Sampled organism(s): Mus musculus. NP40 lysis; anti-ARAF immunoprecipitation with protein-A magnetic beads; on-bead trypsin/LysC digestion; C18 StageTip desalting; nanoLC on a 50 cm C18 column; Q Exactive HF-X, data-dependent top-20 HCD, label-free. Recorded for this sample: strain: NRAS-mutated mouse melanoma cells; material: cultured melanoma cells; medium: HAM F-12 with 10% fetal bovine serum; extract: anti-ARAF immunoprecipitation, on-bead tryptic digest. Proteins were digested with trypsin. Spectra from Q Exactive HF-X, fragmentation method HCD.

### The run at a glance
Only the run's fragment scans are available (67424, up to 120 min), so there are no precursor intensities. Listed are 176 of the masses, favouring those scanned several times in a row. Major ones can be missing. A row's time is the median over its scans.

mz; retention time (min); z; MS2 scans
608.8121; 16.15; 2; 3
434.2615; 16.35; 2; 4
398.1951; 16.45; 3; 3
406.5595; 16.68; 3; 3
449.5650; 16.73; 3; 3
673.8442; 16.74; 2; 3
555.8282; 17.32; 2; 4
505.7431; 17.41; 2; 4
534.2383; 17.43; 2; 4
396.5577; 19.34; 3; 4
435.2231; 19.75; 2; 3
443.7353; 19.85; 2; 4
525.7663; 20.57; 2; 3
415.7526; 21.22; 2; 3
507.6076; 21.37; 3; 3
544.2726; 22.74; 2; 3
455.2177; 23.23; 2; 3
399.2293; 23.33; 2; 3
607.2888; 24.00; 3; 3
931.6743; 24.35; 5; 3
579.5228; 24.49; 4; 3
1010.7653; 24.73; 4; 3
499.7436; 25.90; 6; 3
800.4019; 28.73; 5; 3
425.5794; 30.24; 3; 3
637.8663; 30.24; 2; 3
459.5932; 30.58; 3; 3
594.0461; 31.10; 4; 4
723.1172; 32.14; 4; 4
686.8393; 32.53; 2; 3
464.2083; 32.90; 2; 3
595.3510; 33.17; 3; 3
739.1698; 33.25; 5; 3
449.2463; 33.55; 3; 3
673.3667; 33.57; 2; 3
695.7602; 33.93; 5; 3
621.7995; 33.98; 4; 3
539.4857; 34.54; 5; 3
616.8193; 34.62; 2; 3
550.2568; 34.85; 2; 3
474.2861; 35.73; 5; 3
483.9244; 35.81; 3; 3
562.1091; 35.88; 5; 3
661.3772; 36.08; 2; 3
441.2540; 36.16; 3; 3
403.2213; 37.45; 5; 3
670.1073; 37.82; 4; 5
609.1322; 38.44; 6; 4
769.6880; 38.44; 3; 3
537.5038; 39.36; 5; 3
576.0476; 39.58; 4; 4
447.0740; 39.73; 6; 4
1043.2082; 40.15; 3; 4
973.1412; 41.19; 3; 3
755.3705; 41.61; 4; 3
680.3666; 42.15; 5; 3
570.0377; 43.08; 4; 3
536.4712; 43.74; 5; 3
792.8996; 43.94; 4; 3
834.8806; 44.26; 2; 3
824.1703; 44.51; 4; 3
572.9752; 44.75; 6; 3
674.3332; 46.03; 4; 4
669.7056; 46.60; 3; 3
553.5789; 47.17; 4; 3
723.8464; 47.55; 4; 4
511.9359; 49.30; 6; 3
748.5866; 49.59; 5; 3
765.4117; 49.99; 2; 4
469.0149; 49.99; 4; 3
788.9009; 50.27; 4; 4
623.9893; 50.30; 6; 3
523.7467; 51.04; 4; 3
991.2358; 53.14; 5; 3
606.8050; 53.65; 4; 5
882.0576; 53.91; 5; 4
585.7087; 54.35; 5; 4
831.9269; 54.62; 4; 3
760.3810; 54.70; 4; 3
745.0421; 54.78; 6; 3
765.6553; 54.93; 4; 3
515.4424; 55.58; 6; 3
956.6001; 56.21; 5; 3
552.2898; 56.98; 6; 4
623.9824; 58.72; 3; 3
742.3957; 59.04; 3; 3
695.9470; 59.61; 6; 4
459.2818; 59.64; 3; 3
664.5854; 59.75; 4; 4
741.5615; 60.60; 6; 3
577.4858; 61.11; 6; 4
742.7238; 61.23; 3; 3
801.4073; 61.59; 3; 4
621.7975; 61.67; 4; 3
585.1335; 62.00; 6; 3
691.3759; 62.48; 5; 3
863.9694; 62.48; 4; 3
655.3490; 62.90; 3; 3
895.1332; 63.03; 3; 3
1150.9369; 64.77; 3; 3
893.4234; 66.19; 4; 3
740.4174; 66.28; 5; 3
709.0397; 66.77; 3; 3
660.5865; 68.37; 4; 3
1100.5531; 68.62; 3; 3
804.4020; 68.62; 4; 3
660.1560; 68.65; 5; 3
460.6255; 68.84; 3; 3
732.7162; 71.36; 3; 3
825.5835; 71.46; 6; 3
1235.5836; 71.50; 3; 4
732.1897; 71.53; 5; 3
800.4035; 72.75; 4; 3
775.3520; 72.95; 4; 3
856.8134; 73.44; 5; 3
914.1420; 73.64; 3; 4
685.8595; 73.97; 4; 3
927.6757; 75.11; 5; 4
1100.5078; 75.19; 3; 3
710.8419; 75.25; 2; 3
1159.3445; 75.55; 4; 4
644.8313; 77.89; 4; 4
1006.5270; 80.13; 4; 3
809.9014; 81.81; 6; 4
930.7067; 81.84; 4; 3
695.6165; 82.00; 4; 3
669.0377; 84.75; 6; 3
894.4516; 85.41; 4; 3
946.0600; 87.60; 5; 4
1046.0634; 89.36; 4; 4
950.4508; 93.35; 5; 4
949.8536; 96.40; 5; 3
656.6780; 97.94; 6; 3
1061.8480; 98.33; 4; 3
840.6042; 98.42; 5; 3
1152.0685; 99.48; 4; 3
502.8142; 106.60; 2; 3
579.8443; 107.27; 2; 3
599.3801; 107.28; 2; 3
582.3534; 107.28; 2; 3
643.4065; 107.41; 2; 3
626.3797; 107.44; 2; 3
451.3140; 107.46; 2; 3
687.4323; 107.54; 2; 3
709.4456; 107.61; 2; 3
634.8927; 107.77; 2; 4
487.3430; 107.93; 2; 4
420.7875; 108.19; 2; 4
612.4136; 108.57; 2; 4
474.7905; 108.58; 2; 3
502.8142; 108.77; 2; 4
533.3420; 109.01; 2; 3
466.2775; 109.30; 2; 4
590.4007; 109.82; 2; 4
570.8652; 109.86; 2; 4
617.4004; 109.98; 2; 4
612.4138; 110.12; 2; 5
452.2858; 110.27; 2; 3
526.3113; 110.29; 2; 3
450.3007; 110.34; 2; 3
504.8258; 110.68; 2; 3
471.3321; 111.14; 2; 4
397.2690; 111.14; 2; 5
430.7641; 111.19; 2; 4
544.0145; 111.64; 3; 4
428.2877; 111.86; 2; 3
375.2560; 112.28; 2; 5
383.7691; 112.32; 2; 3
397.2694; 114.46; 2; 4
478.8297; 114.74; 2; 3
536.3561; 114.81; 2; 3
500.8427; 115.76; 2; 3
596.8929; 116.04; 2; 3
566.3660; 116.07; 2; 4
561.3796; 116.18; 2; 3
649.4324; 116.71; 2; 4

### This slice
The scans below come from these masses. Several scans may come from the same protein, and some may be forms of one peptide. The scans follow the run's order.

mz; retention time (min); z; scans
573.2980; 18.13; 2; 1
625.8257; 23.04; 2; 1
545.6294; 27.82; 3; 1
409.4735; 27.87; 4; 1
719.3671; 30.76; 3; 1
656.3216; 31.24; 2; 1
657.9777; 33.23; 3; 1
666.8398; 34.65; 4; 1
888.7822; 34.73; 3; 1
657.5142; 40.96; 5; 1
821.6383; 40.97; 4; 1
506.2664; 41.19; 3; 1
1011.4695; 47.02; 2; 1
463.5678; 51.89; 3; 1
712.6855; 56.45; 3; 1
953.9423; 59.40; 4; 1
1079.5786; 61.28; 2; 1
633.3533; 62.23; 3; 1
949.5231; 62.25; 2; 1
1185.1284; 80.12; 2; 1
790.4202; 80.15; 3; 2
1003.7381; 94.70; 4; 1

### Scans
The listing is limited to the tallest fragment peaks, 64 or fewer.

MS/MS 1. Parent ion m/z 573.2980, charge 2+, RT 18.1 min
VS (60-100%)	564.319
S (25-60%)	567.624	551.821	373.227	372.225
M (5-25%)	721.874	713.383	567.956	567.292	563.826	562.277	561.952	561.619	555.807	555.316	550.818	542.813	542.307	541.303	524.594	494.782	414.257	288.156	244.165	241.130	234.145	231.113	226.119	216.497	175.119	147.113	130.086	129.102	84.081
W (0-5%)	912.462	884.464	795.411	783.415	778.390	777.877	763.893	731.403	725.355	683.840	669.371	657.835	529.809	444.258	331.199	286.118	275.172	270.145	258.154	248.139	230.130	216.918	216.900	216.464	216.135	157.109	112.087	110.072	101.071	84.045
Interpreted peaks: 84.05 [immonium E-H2O] | 84.08 [immonium K-NH3] | 101.07 [immonium Q] | 112.09 [immonium R-NH3] | 129.10 [y1-H2O+] | 130.09 [y1-NH3+] | 147.11 [y1+] | 216.14 [y2-H2O+] | 234.15 [y2+] | 541.30 [b5+] | 669.37 [b6+] | 783.42 [b7+] | 884.46 [a8+] | 912.46 [b8+]
Call: GDRVIQNESK 75% / something unlisted 25%

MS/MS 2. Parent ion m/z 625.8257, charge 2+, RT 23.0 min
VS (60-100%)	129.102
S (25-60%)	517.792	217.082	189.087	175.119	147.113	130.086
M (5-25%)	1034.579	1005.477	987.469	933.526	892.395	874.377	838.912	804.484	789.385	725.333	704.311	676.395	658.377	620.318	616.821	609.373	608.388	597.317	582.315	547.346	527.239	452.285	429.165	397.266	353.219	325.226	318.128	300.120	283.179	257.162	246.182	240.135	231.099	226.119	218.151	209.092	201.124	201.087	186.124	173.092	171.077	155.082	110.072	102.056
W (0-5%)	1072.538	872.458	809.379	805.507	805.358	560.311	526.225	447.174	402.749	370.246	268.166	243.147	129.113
Interpreted peaks: 102.06 [immonium E] | 129.10 [y1-H2O+] | 130.09 [y1-NH3+] | 147.11 [y1+] | 189.09 [a2+] | 201.12 [internal SL] | 217.08 [b2+] | 231.10 [internal ET] | 246.18 [y2+] | 300.12 [b3-H2O+] | 318.13 [b3+] | 402.75 [y7++] | 429.17 [b4-H2O+] | 447.17 [b4+] | 517.79 [y9++] | 547.35 [y5+] | 582.32 [y10++] | 616.82 [p-H2O++] | 658.38 [y6-H2O+] | 676.40 [y6+] | 704.31 [b6+] | 804.48 [y7+] | 805.36 [b7+] | 874.38 [b8-H2O+] | 892.40 [b8+] | 933.53 [y8+] | 987.47 [b9-H2O+] | 1005.48 [b9+] | 1034.58 [y9+]
Call: SETEKETSLVK 99%

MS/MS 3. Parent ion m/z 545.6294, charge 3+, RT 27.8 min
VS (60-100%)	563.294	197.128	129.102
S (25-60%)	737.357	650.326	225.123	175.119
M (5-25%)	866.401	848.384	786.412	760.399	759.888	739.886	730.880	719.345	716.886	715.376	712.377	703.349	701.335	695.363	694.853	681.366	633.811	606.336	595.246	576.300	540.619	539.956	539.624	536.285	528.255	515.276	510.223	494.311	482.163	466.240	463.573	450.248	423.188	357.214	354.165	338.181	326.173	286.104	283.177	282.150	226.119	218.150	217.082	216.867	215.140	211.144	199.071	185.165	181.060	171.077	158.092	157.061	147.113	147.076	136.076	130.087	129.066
Interpreted peaks: 158.09 [y1-NH3+] | 175.12 [y1+] | 185.17 [a2+] | 450.25 [y4+] | 515.28 [b10++] | 539.62 [p-H2O+++] | 539.96 [p-NH3+++] | 576.30 [y12++] | 606.34 [y6+] | 633.81 [y13++] | 695.36 [b14++] | 703.35 [y14-NH3++] | 715.38 [b7+] | 730.88 [b15++] | 759.89 [y15-NH3++] | 786.41 [b8+]
Call: VLRDSSGASRGVGFAR 99%

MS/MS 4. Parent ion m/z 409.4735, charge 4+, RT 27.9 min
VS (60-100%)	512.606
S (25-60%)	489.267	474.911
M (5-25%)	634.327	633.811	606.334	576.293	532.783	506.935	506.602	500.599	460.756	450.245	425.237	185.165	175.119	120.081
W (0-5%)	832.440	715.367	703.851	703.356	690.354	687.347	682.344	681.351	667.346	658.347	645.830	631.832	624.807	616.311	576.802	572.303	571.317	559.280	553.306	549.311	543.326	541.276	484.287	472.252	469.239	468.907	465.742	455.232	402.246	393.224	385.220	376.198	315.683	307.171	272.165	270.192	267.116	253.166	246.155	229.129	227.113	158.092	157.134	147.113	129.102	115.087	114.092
Same neutral mass as scan 3, in a different charge state and at about the same time. Recurring here: scan 3's b7+, y1+, y4+, y6+, y12++ and y13++.
Interpreted peaks: 120.08 [immonium F] | 158.09 [y1-NH3+] | 175.12 [y1+] | 185.17 [a2+] | 229.13 [y2-NH3+] | 246.16 [y2+] | 270.19 [internal LR] | 376.20 [y3-NH3+] | 385.22 [internal LRD] | 393.22 [y3+] | 425.24 [y8++] | 450.25 [y4+] | 460.76 [y9++] | 472.25 [internal LRDS] | 474.91 [y14+++] | 484.29 [b4+] | 489.27 [y10++] | 512.61 [y15+++] | 532.78 [y11++] | 543.33 [a5+] | 549.31 [y5+] | 553.31 [b5-H2O+] | 571.32 [b5+] | 576.29 [y12++] | 606.33 [y6+] | 624.81 [y13-H2O++] | 633.81 [y13++] | 658.35 [b6+] | 703.36 [y14-NH3++] | 715.37 [b7+] | 832.44 [y8-NH3+]
Call: VLRDSSGASRGVGFAR 99%

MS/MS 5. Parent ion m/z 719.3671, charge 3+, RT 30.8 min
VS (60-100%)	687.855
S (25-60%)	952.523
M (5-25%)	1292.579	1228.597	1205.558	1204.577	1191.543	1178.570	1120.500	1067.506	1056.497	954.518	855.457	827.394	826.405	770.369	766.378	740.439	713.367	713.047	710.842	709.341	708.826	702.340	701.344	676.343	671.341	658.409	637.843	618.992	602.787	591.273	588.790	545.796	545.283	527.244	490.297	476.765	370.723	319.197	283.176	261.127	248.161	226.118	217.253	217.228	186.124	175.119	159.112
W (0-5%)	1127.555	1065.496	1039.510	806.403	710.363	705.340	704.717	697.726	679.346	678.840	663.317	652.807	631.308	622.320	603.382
Interpreted peaks: 159.11 [a2+] | 175.12 [y1+] | 186.12 [y3-H2O++] | 370.72 [y6++] | 476.77 [y8++] | 490.30 [y4+] | 602.79 [b11++] | 603.38 [y5+] | 618.99 [y16+++] | 708.83 [b13++] | 713.37 [p-H2O+++] | 740.44 [y6+] | 770.37 [b7+] | 806.40 [y14++] | 855.46 [y7+] | 952.52 [y8+] | 1039.51 [a10+] | 1067.51 [b10+] | 1204.58 [b11+]
Call: SVDSRPQPAEHPDHLTITR 99%

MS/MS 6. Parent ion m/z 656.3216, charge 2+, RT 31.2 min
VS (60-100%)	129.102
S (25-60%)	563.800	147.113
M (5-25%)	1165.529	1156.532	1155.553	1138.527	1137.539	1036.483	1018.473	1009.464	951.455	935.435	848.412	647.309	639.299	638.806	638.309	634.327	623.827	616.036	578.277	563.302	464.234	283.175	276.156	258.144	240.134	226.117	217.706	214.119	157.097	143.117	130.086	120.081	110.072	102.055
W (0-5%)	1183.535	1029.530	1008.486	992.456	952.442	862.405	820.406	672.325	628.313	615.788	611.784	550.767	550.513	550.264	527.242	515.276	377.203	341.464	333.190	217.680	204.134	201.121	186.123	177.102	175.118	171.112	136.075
Interpreted peaks: 102.06 [immonium E] | 120.08 [immonium F] | 129.10 [a2+] | 130.09 [y1-NH3+] | 147.11 [y1+] | 157.10 [b2+] | 186.12 [a3+] | 214.12 [b3+] | 258.14 [y2-H2O+] | 276.16 [y2+] | 377.20 [y3+] | 464.23 [y4+] | 578.28 [y10++] | 647.31 [p-H2O++] | 848.41 [b8+] | 862.41 [y7-H2O+] | 935.44 [b9+] | 951.46 [y8+] | 1008.49 [a10+] | 1018.47 [b10-H2O+] | 1036.48 [b10+] | 1137.54 [y10-H2O+] | 1138.53 [y10-NH3+] | 1155.55 [y10+] | 1165.53 [b11+]
Call: GVGFARMESTEK 99%

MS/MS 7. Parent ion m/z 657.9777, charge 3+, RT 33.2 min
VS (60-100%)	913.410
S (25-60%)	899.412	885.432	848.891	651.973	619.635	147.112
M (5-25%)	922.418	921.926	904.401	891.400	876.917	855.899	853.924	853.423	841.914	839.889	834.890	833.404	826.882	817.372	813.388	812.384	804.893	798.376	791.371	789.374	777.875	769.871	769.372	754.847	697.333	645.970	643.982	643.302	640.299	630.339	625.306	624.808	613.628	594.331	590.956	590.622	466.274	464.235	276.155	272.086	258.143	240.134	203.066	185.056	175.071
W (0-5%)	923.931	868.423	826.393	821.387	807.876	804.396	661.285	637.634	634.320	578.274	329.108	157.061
Relative to scan 6, the neutral mass is about 660.28 Da heavier. Shared peaks include that scan's y1+, y2+, y4+ and y10++. Shifted by that mass: that scan's b2+ to 817.37 (b9+ here).
Interpreted peaks: 147.11 [y1+] | 175.07 [a2+] | 185.06 [b2-H2O+] | 203.07 [b2+] | 258.14 [y2-H2O+] | 272.09 [b3-H2O+] | 276.16 [y2+] | 329.11 [b4-H2O+] | 464.24 [y4+] | 578.27 [y10++] | 590.62 [y17+++] | 590.96 [y17+++ iso1] | 619.64 [y18+++] | 624.81 [b13++] | 625.31 [b13++ iso1] | 651.97 [p-H2O+++] | 661.29 [b7+] | 754.85 [b15++] | 769.37 [y14-NH3++] | 769.87 [y14-NH3++ iso1] | 804.40 [y15-H2O++] | 804.89 [y15-NH3++] | 817.37 [b9+] | 833.40 [y16-NH3++] | 839.89 [b17-H2O++] | 841.91 [y16++] | 848.89 [b17++] | 876.92 [y17-NH3++] | 885.43 [y17++] | 904.40 [b18-H2O++] | 913.41 [b18++]
Call: DSSGASRGVGFARMESTEK 99%

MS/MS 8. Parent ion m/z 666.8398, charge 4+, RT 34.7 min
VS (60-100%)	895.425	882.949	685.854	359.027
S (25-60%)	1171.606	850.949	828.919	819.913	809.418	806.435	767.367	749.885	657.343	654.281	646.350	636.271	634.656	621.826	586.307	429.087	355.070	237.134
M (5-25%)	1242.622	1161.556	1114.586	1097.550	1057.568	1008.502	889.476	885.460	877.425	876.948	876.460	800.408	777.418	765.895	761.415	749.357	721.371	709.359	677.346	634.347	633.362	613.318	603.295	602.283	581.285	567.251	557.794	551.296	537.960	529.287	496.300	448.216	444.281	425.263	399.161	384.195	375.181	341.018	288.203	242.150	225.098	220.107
Interpreted peaks: 225.10 [b2+] | 242.15 [internal LQ] | 288.20 [y2+] | 375.18 [b8-H2O++] | 399.16 [b4+] | 425.26 [y3+] | 448.22 [b9++] | 496.30 [y4+] | 529.29 [y9++] | 557.79 [y10++] | 567.25 [b6+] | 586.31 [y11++] | 603.30 [b13-H2O++] | 613.32 [y12-NH3++] | 621.83 [y12++] | 633.36 [y5+] | 636.27 [b7-H2O+] | 654.28 [b7+] | 657.34 [y13++] | 677.35 [y14-NH3++] | 685.85 [y14++] | 721.37 [y15++] | 749.36 [b8-H2O+] | 749.89 [y16++] | 761.42 [y6+] | 767.37 [b8+] | 800.41 [y17++] | 819.91 [y18-H2O++] | 828.92 [y18++] | 876.46 [y19-H2O++] | 876.95 [y19-NH3++] | 885.46 [y19++] | 889.48 [y7+] | 895.43 [b9+] | 1008.50 [b10+] | 1057.57 [y9+] | 1097.55 [y10-NH3+] | 1114.59 [y10+] | 1171.61 [y11+]
Call: SHSSPASLQLGTGAGAAGGPAQQHAHLR 99%

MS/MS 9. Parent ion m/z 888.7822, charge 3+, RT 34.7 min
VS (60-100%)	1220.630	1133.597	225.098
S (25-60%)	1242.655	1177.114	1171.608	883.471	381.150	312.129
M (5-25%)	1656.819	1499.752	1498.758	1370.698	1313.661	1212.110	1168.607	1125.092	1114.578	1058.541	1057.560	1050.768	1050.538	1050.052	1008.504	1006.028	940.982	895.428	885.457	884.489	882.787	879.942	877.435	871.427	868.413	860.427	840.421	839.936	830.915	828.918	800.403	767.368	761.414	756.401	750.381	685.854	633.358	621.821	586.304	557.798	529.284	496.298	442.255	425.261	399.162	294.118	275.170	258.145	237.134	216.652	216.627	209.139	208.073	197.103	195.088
The same neutral mass as scan 8, at another charge and at about the same time. Shared peaks include that scan's y10++, y11+, y11++, y12++, y14++, y17++, y18++ and y19++.
Interpreted peaks: 197.10 [a2+] | 225.10 [b2+] | 294.12 [b3-H2O+] | 312.13 [b3+] | 381.15 [b4-H2O+] | 399.16 [b4+] | 425.26 [y3+] | 496.30 [y4+] | 529.28 [y9++] | 557.80 [y10++] | 586.30 [y11++] | 621.82 [y12++] | 633.36 [y5+] | 685.85 [y14++] | 761.41 [y6+] | 767.37 [b8+] | 800.40 [y17++] | 828.92 [y18++] | 882.79 [p-H2O+++] | 885.46 [y19++] | 895.43 [b9+] | 940.98 [y20-NH3++] | 1006.03 [y21++] | 1008.50 [b10+] | 1057.56 [y9+] | 1114.58 [y10+] | 1125.09 [y24-NH3++] | 1133.60 [y24++] | 1168.61 [y25-NH3++] | 1171.61 [y11+] | 1177.11 [y25++] | 1212.11 [y26-NH3++] | 1220.63 [y26++] | 1242.66 [y12+] | 1313.66 [y13+] | 1370.70 [y14+] | 1498.76 [y16+] | 1499.75 [y16+ iso1] | 1656.82 [y18+]
Call: SHSSPASLQLGTGAGAAGGPAQQHAHLR 99%

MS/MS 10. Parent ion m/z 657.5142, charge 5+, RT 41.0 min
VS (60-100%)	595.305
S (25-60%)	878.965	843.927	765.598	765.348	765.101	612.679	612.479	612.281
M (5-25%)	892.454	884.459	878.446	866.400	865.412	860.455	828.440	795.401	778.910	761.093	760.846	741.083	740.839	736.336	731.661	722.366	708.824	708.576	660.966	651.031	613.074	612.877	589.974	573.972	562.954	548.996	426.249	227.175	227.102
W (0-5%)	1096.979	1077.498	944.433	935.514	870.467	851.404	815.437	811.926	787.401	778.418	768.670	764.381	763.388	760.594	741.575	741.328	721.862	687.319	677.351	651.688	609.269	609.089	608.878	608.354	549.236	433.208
Interpreted peaks: 227.18 [b2+] | 426.25 [y4+] | 612.28 [y13-H2O++] | 660.97 [y20+++] | 677.35 [y7+] | 731.66 [y22+++] | 764.38 [y8+] | 851.40 [y9+] | 866.40 [y25+++] | 944.43 [y27+++] | 1096.98 [y22++]
Call: ILPESFFKEPDSGSHSRQSSTDSSGGHPGPR 90%

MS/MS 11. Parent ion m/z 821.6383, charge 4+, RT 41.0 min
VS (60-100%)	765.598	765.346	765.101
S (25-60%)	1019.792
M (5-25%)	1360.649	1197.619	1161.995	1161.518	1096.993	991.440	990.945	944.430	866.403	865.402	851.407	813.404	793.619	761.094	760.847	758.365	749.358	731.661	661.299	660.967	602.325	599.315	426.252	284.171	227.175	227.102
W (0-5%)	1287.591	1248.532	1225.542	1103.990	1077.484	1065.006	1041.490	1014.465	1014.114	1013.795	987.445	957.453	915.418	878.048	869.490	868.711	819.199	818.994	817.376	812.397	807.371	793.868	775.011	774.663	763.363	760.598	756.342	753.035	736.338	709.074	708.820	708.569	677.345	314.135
The same neutral mass as scan 10, in a different charge state and at about the same time. Shared peaks include scan 10's y4+, y7+, y9+, y20+++, y22++, y22+++, y25+++ and y27+++.
Interpreted peaks: 227.18 [b2+] | 314.14 [internal PES] | 426.25 [y4+] | 660.97 [y20+++] | 661.30 [y20+++ iso1] | 677.35 [y7+] | 731.66 [y22+++] | 763.36 [y15++] | 765.10 [y29++++] | 765.35 [y29++++ iso1] | 765.60 [y29++++ iso2] | 774.66 [y23+++] | 817.38 [y24+++] | 851.41 [y9+] | 866.40 [y25+++] | 915.42 [y26+++] | 944.43 [y27+++] | 987.45 [y28+++] | 990.95 [y20++] | 991.44 [y20++ iso1] | 1019.79 [y29+++] | 1096.99 [y22++] | 1161.52 [y23++] | 1225.54 [y24++]
Call: ILPESFFKEPDSGSHSRQSSTDSSGGHPGPR 90%

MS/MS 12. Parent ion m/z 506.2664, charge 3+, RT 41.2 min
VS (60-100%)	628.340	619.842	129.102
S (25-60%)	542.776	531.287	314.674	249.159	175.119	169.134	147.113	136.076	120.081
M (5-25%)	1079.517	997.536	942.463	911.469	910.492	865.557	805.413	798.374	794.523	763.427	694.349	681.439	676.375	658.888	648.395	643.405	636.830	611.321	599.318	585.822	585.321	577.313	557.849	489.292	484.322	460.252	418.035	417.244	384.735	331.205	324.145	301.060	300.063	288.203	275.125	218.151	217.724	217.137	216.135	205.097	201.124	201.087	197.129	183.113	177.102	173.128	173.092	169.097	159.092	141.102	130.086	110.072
Interpreted peaks: 120.08 [immonium F] | 129.10 [y1-H2O+] | 130.09 [y1-NH3+] | 147.11 [y1+] | 217.14 [a2+] | 599.32 [y11-H2O++] | 636.83 [y12++] | 648.40 [y6+] | 763.43 [y7+] | 910.49 [y8+] | 997.54 [y9+]
Call: LMGFASFDSTKGKK 90%
Probable second peptide in the scan: ASKPMKPAASDLPVPAEGVR/4 at m/z 506.03, with 175.12 [y1+] | 331.21 [y3+] | 460.25 [y4+] | 531.29 [y5+] | 628.34 [y6+]

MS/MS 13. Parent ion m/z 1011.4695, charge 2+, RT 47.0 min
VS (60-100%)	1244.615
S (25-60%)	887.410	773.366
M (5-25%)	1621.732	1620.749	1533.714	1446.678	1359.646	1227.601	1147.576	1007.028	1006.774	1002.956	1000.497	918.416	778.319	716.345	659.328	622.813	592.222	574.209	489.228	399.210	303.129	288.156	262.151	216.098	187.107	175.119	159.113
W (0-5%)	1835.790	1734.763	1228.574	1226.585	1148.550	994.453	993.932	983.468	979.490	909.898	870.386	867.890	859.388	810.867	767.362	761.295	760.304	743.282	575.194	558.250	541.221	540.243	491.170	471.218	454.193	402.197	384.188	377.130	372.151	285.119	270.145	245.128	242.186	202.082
Interpreted peaks: 159.11 [a2+] | 175.12 [y1+] | 187.11 [b2+] | 202.08 [internal NS] | 216.10 [internal TN] | 245.13 [y2-NH3+] | 262.15 [y2+] | 270.15 [b3-H2O+] | 285.12 [internal TNS-H2O] | 288.16 [b3+] | 303.13 [internal TNS] | 377.13 [internal SSSD] | 384.19 [b4-H2O+] | 399.21 [y3+] | 402.20 [b4+] | 471.22 [b5-H2O+] | 489.23 [b5+] | 558.25 [b6-H2O+] | 622.81 [y11++] | 659.33 [y5+] | 716.35 [y6+] | 760.30 [b8-H2O+] | 761.30 [b8-NH3+] | 767.36 [y14++] | 773.37 [y7+] | 778.32 [b8+] | 810.87 [y15++] | 859.39 [y16-NH3++] | 867.89 [y16++] | 870.39 [y8-NH3+] | 887.41 [y8+] | 909.90 [y17-NH3++] | 918.42 [y17++] | 983.47 [y9-NH3+] | 1000.50 [y9+] | 1002.96 [p-NH3++] | 1147.58 [y10+] | 1226.59 [y11-H2O+] | 1227.60 [y11-NH3+] | 1244.62 [y11+] | 1359.65 [y12+] | 1446.68 [y13+] | 1533.71 [y14+] | 1620.75 [y15+] | 1734.76 [y16+]
Call: SVTNSSSDPFLNGGPYHSR 99%

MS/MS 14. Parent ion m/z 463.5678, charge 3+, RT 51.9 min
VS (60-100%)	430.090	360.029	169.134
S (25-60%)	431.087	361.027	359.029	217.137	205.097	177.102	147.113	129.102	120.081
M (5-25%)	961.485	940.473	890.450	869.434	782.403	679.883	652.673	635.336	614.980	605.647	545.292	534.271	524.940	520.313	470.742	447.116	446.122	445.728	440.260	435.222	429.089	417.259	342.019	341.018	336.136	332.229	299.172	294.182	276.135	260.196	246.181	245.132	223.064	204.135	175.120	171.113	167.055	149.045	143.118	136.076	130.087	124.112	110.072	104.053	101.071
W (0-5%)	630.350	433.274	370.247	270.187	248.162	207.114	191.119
Relative to scan 12, the neutral mass is about 128.10 Da lighter. Shared peaks include scan 12's y1+. Shifted by that mass: that scan's y6+ to 520.31 (y5+ here), y7+ to 635.34 (y6+ here), y8+ to 782.40 (y7+ here), y9+ to 869.43 (y8+ here).
Interpreted peaks: 104.05 [immonium M] | 120.08 [immonium F] | 129.10 [y1-H2O+] | 130.09 [y1-NH3+] | 147.11 [y1+] | 204.14 [y2+] | 217.14 [a2+] | 245.13 [b2+] | 276.14 [internal GFA] | 332.23 [y3+] | 336.14 [internal MGF] | 433.27 [y4+] | 435.22 [y8++] | 470.74 [y9++] | 520.31 [y5+] | 635.34 [y6+] | 782.40 [y7+] | 869.43 [y8+] | 940.47 [y9+]
Call: LMGFASFDSTKGK 99%

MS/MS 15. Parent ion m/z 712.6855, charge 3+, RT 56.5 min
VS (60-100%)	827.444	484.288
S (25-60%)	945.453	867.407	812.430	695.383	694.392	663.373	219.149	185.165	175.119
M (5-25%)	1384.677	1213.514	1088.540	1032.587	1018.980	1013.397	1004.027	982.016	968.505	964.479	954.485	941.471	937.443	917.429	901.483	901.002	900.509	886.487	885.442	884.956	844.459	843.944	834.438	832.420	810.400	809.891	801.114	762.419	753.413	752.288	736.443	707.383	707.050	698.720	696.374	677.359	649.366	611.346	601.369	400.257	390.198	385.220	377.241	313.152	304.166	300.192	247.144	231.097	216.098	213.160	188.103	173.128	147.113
Interpreted peaks: 147.11 [y1+] | 219.15 [a2+] | 247.14 [b2+] | 304.17 [b3+] | 385.22 [b4-H2O+] | 390.20 [y3+] | 809.89 [y13++] | 810.40 [y13++ iso1] | 867.41 [y14++] | 945.45 [y16++] | 1018.98 [y17++]
Call: VFGVDDNQDYNRPIINEK 85% / something unlisted 15%

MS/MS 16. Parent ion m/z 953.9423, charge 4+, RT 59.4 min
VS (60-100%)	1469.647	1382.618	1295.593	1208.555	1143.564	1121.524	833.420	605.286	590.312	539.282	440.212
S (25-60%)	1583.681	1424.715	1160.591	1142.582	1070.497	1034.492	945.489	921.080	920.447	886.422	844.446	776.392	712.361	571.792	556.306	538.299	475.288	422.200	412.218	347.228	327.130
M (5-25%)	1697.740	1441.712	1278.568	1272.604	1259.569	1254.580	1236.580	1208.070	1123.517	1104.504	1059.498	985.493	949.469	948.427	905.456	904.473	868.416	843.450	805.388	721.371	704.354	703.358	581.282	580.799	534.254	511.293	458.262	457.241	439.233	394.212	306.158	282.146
Interpreted peaks: 282.15 [internal PPS] | 306.16 [internal PAH] | 327.13 [b3-NH3+] | 347.23 [y3+] | 439.23 [b4-H2O+] | 440.21 [b4-NH3+] | 457.24 [b4+] | 458.26 [y4-NH3+] | 475.29 [y4+] | 534.25 [internal PAHPM] | 538.30 [b5-H2O+] | 539.28 [b5-NH3+] | 556.31 [b5+] | 571.79 [b11-H2O++] | 580.80 [b11++] | 590.31 [y5+] | 605.29 [internal PAHPMA] | 712.36 [b14-H2O++] | 721.37 [b14++] | 776.39 [y6+] | 833.42 [y7+] | 843.45 [b8-H2O+] | 905.46 [b18-H2O++] | 920.45 [y8+] | 949.47 [b19-NH3++] | 1034.49 [y9+] | 1104.50 [y10-NH3+] | 1121.52 [y10+] | 1142.58 [b11-H2O+] | 1143.56 [b11-NH3+] | 1160.59 [b11+] | 1208.56 [y11+] | 1259.57 [b25++] | 1278.57 [y25++] | 1295.59 [y12+] | 1382.62 [y13+] | 1424.72 [b14-NH3+] | 1441.71 [b14+] | 1469.65 [y14+] | 1583.68 [y15+] | 1697.74 [y16+]
Call: QQSLVPAHPMAPPSPSTTSSNNNSSSSSNSGWDQLSK 99%

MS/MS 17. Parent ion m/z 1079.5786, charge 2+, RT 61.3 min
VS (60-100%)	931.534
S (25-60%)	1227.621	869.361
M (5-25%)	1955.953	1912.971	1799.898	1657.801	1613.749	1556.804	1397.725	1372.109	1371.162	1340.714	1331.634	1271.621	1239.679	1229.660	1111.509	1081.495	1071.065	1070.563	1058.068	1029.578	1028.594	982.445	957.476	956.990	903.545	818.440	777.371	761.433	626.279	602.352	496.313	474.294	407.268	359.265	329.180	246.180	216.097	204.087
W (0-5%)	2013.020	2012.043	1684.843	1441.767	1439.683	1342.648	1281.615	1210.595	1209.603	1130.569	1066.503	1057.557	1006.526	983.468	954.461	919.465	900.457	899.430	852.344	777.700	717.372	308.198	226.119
Interpreted peaks: 216.10 [b2+] | 246.18 [y2+] | 308.20 [internal LPP] | 329.18 [b3+] | 359.27 [y3+] | 474.29 [y4+] | 602.35 [y5+] | 626.28 [internal PPNTTD] | 717.37 [y6+] | 761.43 [b6+] | 818.44 [b7+] | 900.46 [b16++] | 903.55 [a8+] | 919.47 [y8+] | 931.53 [b8+] | 956.99 [b17++] | 1006.53 [b18++] | 1028.59 [b9+] | 1070.56 [p-H2O++] | 1071.07 [p-NH3++] | 1130.57 [y10+] | 1209.60 [y11-H2O+] | 1210.60 [y11-NH3+] | 1227.62 [y11+] | 1239.68 [b11+] | 1340.71 [b12+] | 1397.73 [y13+] | 1441.77 [b13+] | 1556.80 [b14+] | 1684.84 [b15+] | 1799.90 [b16+] | 1912.97 [b17+] | 2012.04 [b18+]
Call: TNLYIRGLPPNTTDQDLVK 99%

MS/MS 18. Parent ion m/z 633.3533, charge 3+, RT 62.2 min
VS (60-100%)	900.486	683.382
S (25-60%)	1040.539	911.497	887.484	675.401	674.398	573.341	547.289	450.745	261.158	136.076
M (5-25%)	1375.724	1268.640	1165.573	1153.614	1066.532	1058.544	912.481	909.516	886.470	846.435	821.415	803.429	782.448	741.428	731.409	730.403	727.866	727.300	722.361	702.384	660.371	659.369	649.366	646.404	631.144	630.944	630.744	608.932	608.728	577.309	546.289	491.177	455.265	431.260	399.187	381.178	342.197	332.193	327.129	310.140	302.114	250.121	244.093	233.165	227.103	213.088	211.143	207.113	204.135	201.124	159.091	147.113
Interpreted peaks: 147.11 [y1+] | 233.17 [a2+] | 250.12 [y2+] | 261.16 [b2+] | 399.19 [internal APTE] | 450.75 [y8++] | 455.27 [b9-H2O++] | 573.34 [y5+] | 702.38 [y6+] | 741.43 [b7+] | 803.43 [y7+] | 900.49 [y8+] | 909.52 [b9-H2O+] | 1040.54 [y10-H2O+] | 1058.54 [y10+]
Call: FIKTPPGVSAPTEPLLCK 99%
Probable second peptide in the scan: QDTVWDIEEVPRPEGK/3 at m/z 633.31, with 204.14 [y2+] | 244.09 [b2+] | 683.38 [y6+] | 782.45 [y7+] | 911.50 [y8+] | 1153.61 [y10+] | 1268.64 [y11+]

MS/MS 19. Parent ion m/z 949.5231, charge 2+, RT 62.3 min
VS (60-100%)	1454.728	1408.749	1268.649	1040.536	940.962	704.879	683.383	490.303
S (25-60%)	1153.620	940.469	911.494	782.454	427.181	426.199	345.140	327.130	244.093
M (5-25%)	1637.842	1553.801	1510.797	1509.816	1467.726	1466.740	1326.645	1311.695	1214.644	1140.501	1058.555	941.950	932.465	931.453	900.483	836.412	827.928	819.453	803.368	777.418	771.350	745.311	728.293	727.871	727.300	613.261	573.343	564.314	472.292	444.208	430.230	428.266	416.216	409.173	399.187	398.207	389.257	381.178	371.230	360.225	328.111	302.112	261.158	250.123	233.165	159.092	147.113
The same neutral mass as scan 18, at another charge and at about the same time. Recurring here: scan 18's b2+, y1+, y2+, y5+, y8+ and y10+.
Interpreted peaks: 147.11 [y1+] | 233.17 [a2+] | 250.12 [y2+] | 261.16 [b2+] | 389.26 [b3+] | 399.19 [internal APTE] | 472.29 [b4-H2O+] | 490.30 [b4+] | 573.34 [y5+] | 704.88 [y14++] | 819.45 [y16++] | 900.48 [y8+] | 1040.54 [y10-H2O+] | 1058.56 [y10+] | 1214.64 [y12+] | 1311.70 [y13+] | 1408.75 [y14+]
Call: FIKTPPGVSAPTEPLLCK 99%

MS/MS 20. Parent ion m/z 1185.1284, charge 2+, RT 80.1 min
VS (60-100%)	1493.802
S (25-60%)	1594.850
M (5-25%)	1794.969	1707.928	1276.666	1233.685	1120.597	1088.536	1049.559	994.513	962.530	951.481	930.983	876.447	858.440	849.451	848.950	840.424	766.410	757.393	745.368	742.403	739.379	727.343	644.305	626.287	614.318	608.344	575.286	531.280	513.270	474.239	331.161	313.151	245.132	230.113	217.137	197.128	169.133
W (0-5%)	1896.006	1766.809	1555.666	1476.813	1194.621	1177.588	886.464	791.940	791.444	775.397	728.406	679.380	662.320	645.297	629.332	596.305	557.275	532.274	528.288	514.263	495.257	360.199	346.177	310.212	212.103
Interpreted peaks: 169.13 [internal PV-CO] | 197.13 [internal PV] | 212.10 [internal TQ-H2O] | 217.14 [a2+] | 230.11 [internal TQ] | 245.13 [b2+] | 313.15 [internal TQT-H2O] | 331.16 [internal TQT] | 346.18 [b3+] | 474.24 [b4+] | 532.27 [internal PYIAS] | 557.28 [b5-H2O+] | 575.29 [b5+] | 608.34 [y5+] | 629.33 [internal PYIASP] | 644.31 [b6-H2O+] | 645.30 [b6-NH3+] | 662.32 [b6+] | 679.38 [y6+] | 757.39 [b7-H2O+] | 766.41 [y7+] | 775.40 [b7+] | 858.44 [b8-H2O+] | 876.45 [b8+] | 962.53 [y9+] | 1049.56 [y10+] | 1120.60 [y11+] | 1233.69 [y12+] | 1493.80 [y14+] | 1594.85 [y15+] | 1707.93 [y16+] | 1794.97 [y17+] | 1896.01 [y18+]
Call: MITQTSLTPYIASPVSAYQVAK 99%

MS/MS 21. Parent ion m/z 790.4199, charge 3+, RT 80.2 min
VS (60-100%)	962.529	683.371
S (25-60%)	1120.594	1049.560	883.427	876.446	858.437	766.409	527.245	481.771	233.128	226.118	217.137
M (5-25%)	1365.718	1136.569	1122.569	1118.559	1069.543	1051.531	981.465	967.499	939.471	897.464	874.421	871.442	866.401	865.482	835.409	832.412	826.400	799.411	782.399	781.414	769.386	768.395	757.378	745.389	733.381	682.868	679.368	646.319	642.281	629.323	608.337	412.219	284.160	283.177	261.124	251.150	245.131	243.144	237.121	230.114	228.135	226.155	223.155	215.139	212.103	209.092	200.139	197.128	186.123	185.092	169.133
Same neutral mass as scan 20, at another charge and at about the same time. Shared peaks include that scan's b2+, b8+, y5+, y6+, y7+, y9+, y10+ and y11+.
Interpreted peaks: 200.14 [y2-H2O+] | 217.14 [a2+] | 245.13 [b2+] | 284.16 [internal SPV] | 481.77 [y9++] | 608.34 [y5+] | 646.32 [internal PVSAYQ] | 679.37 [y6+] | 757.38 [b7-H2O+] | 766.41 [y7+] | 858.44 [b8-H2O+] | 865.48 [y8+] | 876.45 [b8+] | 962.53 [y9+] | 1049.56 [y10+] | 1118.56 [b10-H2O+] | 1120.59 [y11+] | 1136.57 [b10+]
Call: MITQTSLTPYIASPVSAYQVAK 90%

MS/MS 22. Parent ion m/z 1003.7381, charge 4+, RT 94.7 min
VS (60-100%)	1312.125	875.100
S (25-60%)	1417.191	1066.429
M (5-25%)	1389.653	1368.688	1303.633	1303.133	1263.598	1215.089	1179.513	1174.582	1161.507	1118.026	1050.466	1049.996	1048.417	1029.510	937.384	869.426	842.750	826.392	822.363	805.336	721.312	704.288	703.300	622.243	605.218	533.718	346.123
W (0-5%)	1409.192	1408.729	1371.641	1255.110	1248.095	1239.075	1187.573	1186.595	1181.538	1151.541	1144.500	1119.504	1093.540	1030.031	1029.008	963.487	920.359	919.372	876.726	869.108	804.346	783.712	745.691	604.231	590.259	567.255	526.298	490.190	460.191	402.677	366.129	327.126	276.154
Interpreted peaks: 276.15 [y2+] | 327.13 [b3-NH3+] | 346.12 [internal TDE] | 366.13 [internal SYD] | 490.19 [b4-NH3+] | 526.30 [y4+] | 567.26 [internal PPGWE] | 604.23 [b5-H2O+] | 605.22 [b5-NH3+] | 622.24 [b5+] | 703.30 [b6-H2O+] | 704.29 [b6-NH3+] | 721.31 [b6+] | 804.35 [b7-H2O+] | 805.34 [b7-NH3+] | 822.36 [b7+] | 842.75 [y21+++] | 875.10 [y22+++] | 919.37 [b8-H2O+] | 920.36 [b8-NH3+] | 937.38 [b8+] | 963.49 [y16++] | 1029.01 [y17++] | 1029.51 [y17++ iso1] | 1048.42 [b9-H2O+] | 1066.43 [b9+] | 1093.54 [y18++] | 1161.51 [b10-H2O+] | 1179.51 [b10+] | 1186.60 [y19++] | 1215.09 [y20++] | 1255.11 [y21-NH3++] | 1263.60 [y21++] | 1303.13 [y22-H2O++] | 1303.63 [y22-NH3++] | 1312.13 [y22++] | 1368.69 [y23++] | 1371.64 [b12-H2O+] | 1389.65 [b12+] | 1417.19 [y24++]
Call: QQSYDVTDELPLPPGWEMTFTATGQRYFLNHIEK 90%

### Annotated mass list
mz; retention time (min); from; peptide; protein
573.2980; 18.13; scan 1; GDRVIQNESK (uncertain); Cep170, if the peptide is right
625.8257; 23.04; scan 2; SETEKETSLVK; Cep170
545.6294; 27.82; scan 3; VLRDSSGASRGVGFAR; Rbms1
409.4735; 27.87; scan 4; VLRDSSGASRGVGFAR; Rbms1
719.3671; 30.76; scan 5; SVDSRPQPAEHPDHLTITR; Cep170
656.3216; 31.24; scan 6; GVGFARMESTEK; Rbms1 (or a close relative)
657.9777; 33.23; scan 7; DSSGASRGVGFARMESTEK; Rbms1
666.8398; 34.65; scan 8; SHSSPASLQLGTGAGAAGGPAQQHAHLR; Wwtr1
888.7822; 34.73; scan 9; SHSSPASLQLGTGAGAAGGPAQQHAHLR; Wwtr1
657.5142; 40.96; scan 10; ILPESFFKEPDSGSHSRQSSTDSSGGHPGPR; Wwtr1
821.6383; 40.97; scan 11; ILPESFFKEPDSGSHSRQSSTDSSGGHPGPR; Wwtr1
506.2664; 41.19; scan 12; LMGFASFDSTKGKK; Snrnp27
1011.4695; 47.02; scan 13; SVTNSSSDPFLNGGPYHSR; Wwtr1
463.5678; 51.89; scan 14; LMGFASFDSTKGK; Snrnp27
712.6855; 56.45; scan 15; VFGVDDNQDYNRPIINEK; Cep170
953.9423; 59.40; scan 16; QQSLVPAHPMAPPSPSTTSSNNNSSSSSNSGWDQLSK; a variant or close relative of Rbms1
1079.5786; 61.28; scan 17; TNLYIRGLPPNTTDQDLVK; Rbms1
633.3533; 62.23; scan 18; FIKTPPGVSAPTEPLLCK; Rbms1
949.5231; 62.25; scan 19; FIKTPPGVSAPTEPLLCK; Rbms1
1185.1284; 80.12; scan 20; MITQTSLTPYIASPVSAYQVAK; a variant or close relative of Rbms1
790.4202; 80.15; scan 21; MITQTSLTPYIASPVSAYQVAK; a variant or close relative of Rbms1
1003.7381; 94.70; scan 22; QQSYDVTDELPLPPGWEMTFTATGQRYFLNHIEK; Wwtr1

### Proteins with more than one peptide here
- Scans 2, 5 and 15: 3 peptides of Centrosomal protein of 170 kDa (Cep170, Q6A065). These scans cover residues 520-537, 724-734 and 1384-1402 of its 1588 residues. Scan 1 may belong here too.
- Scans 3, 4, 6, 7, 16, 17, 18, 19, 20 and 21: 7 peptides of RNA-binding motif, single-stranded-interacting protein 1 (Rbms1, Q91W59) or of its close relatives.
- Scans 8, 9, 10, 11, 13 and 22: 4 peptides of WW domain-containing transcription regulator protein 1 (Wwtr1, Q9EPK5). These scans cover residues 47-77, 87-148 and 285-303 of its 395 residues.
- Scans 12 and 14: 2 peptides of U4/U6.U5 small nuclear ribonucleoprotein 27 kDa protein (Snrnp27, Q8K194). These scans cover residues 106-119 of its 155 residues.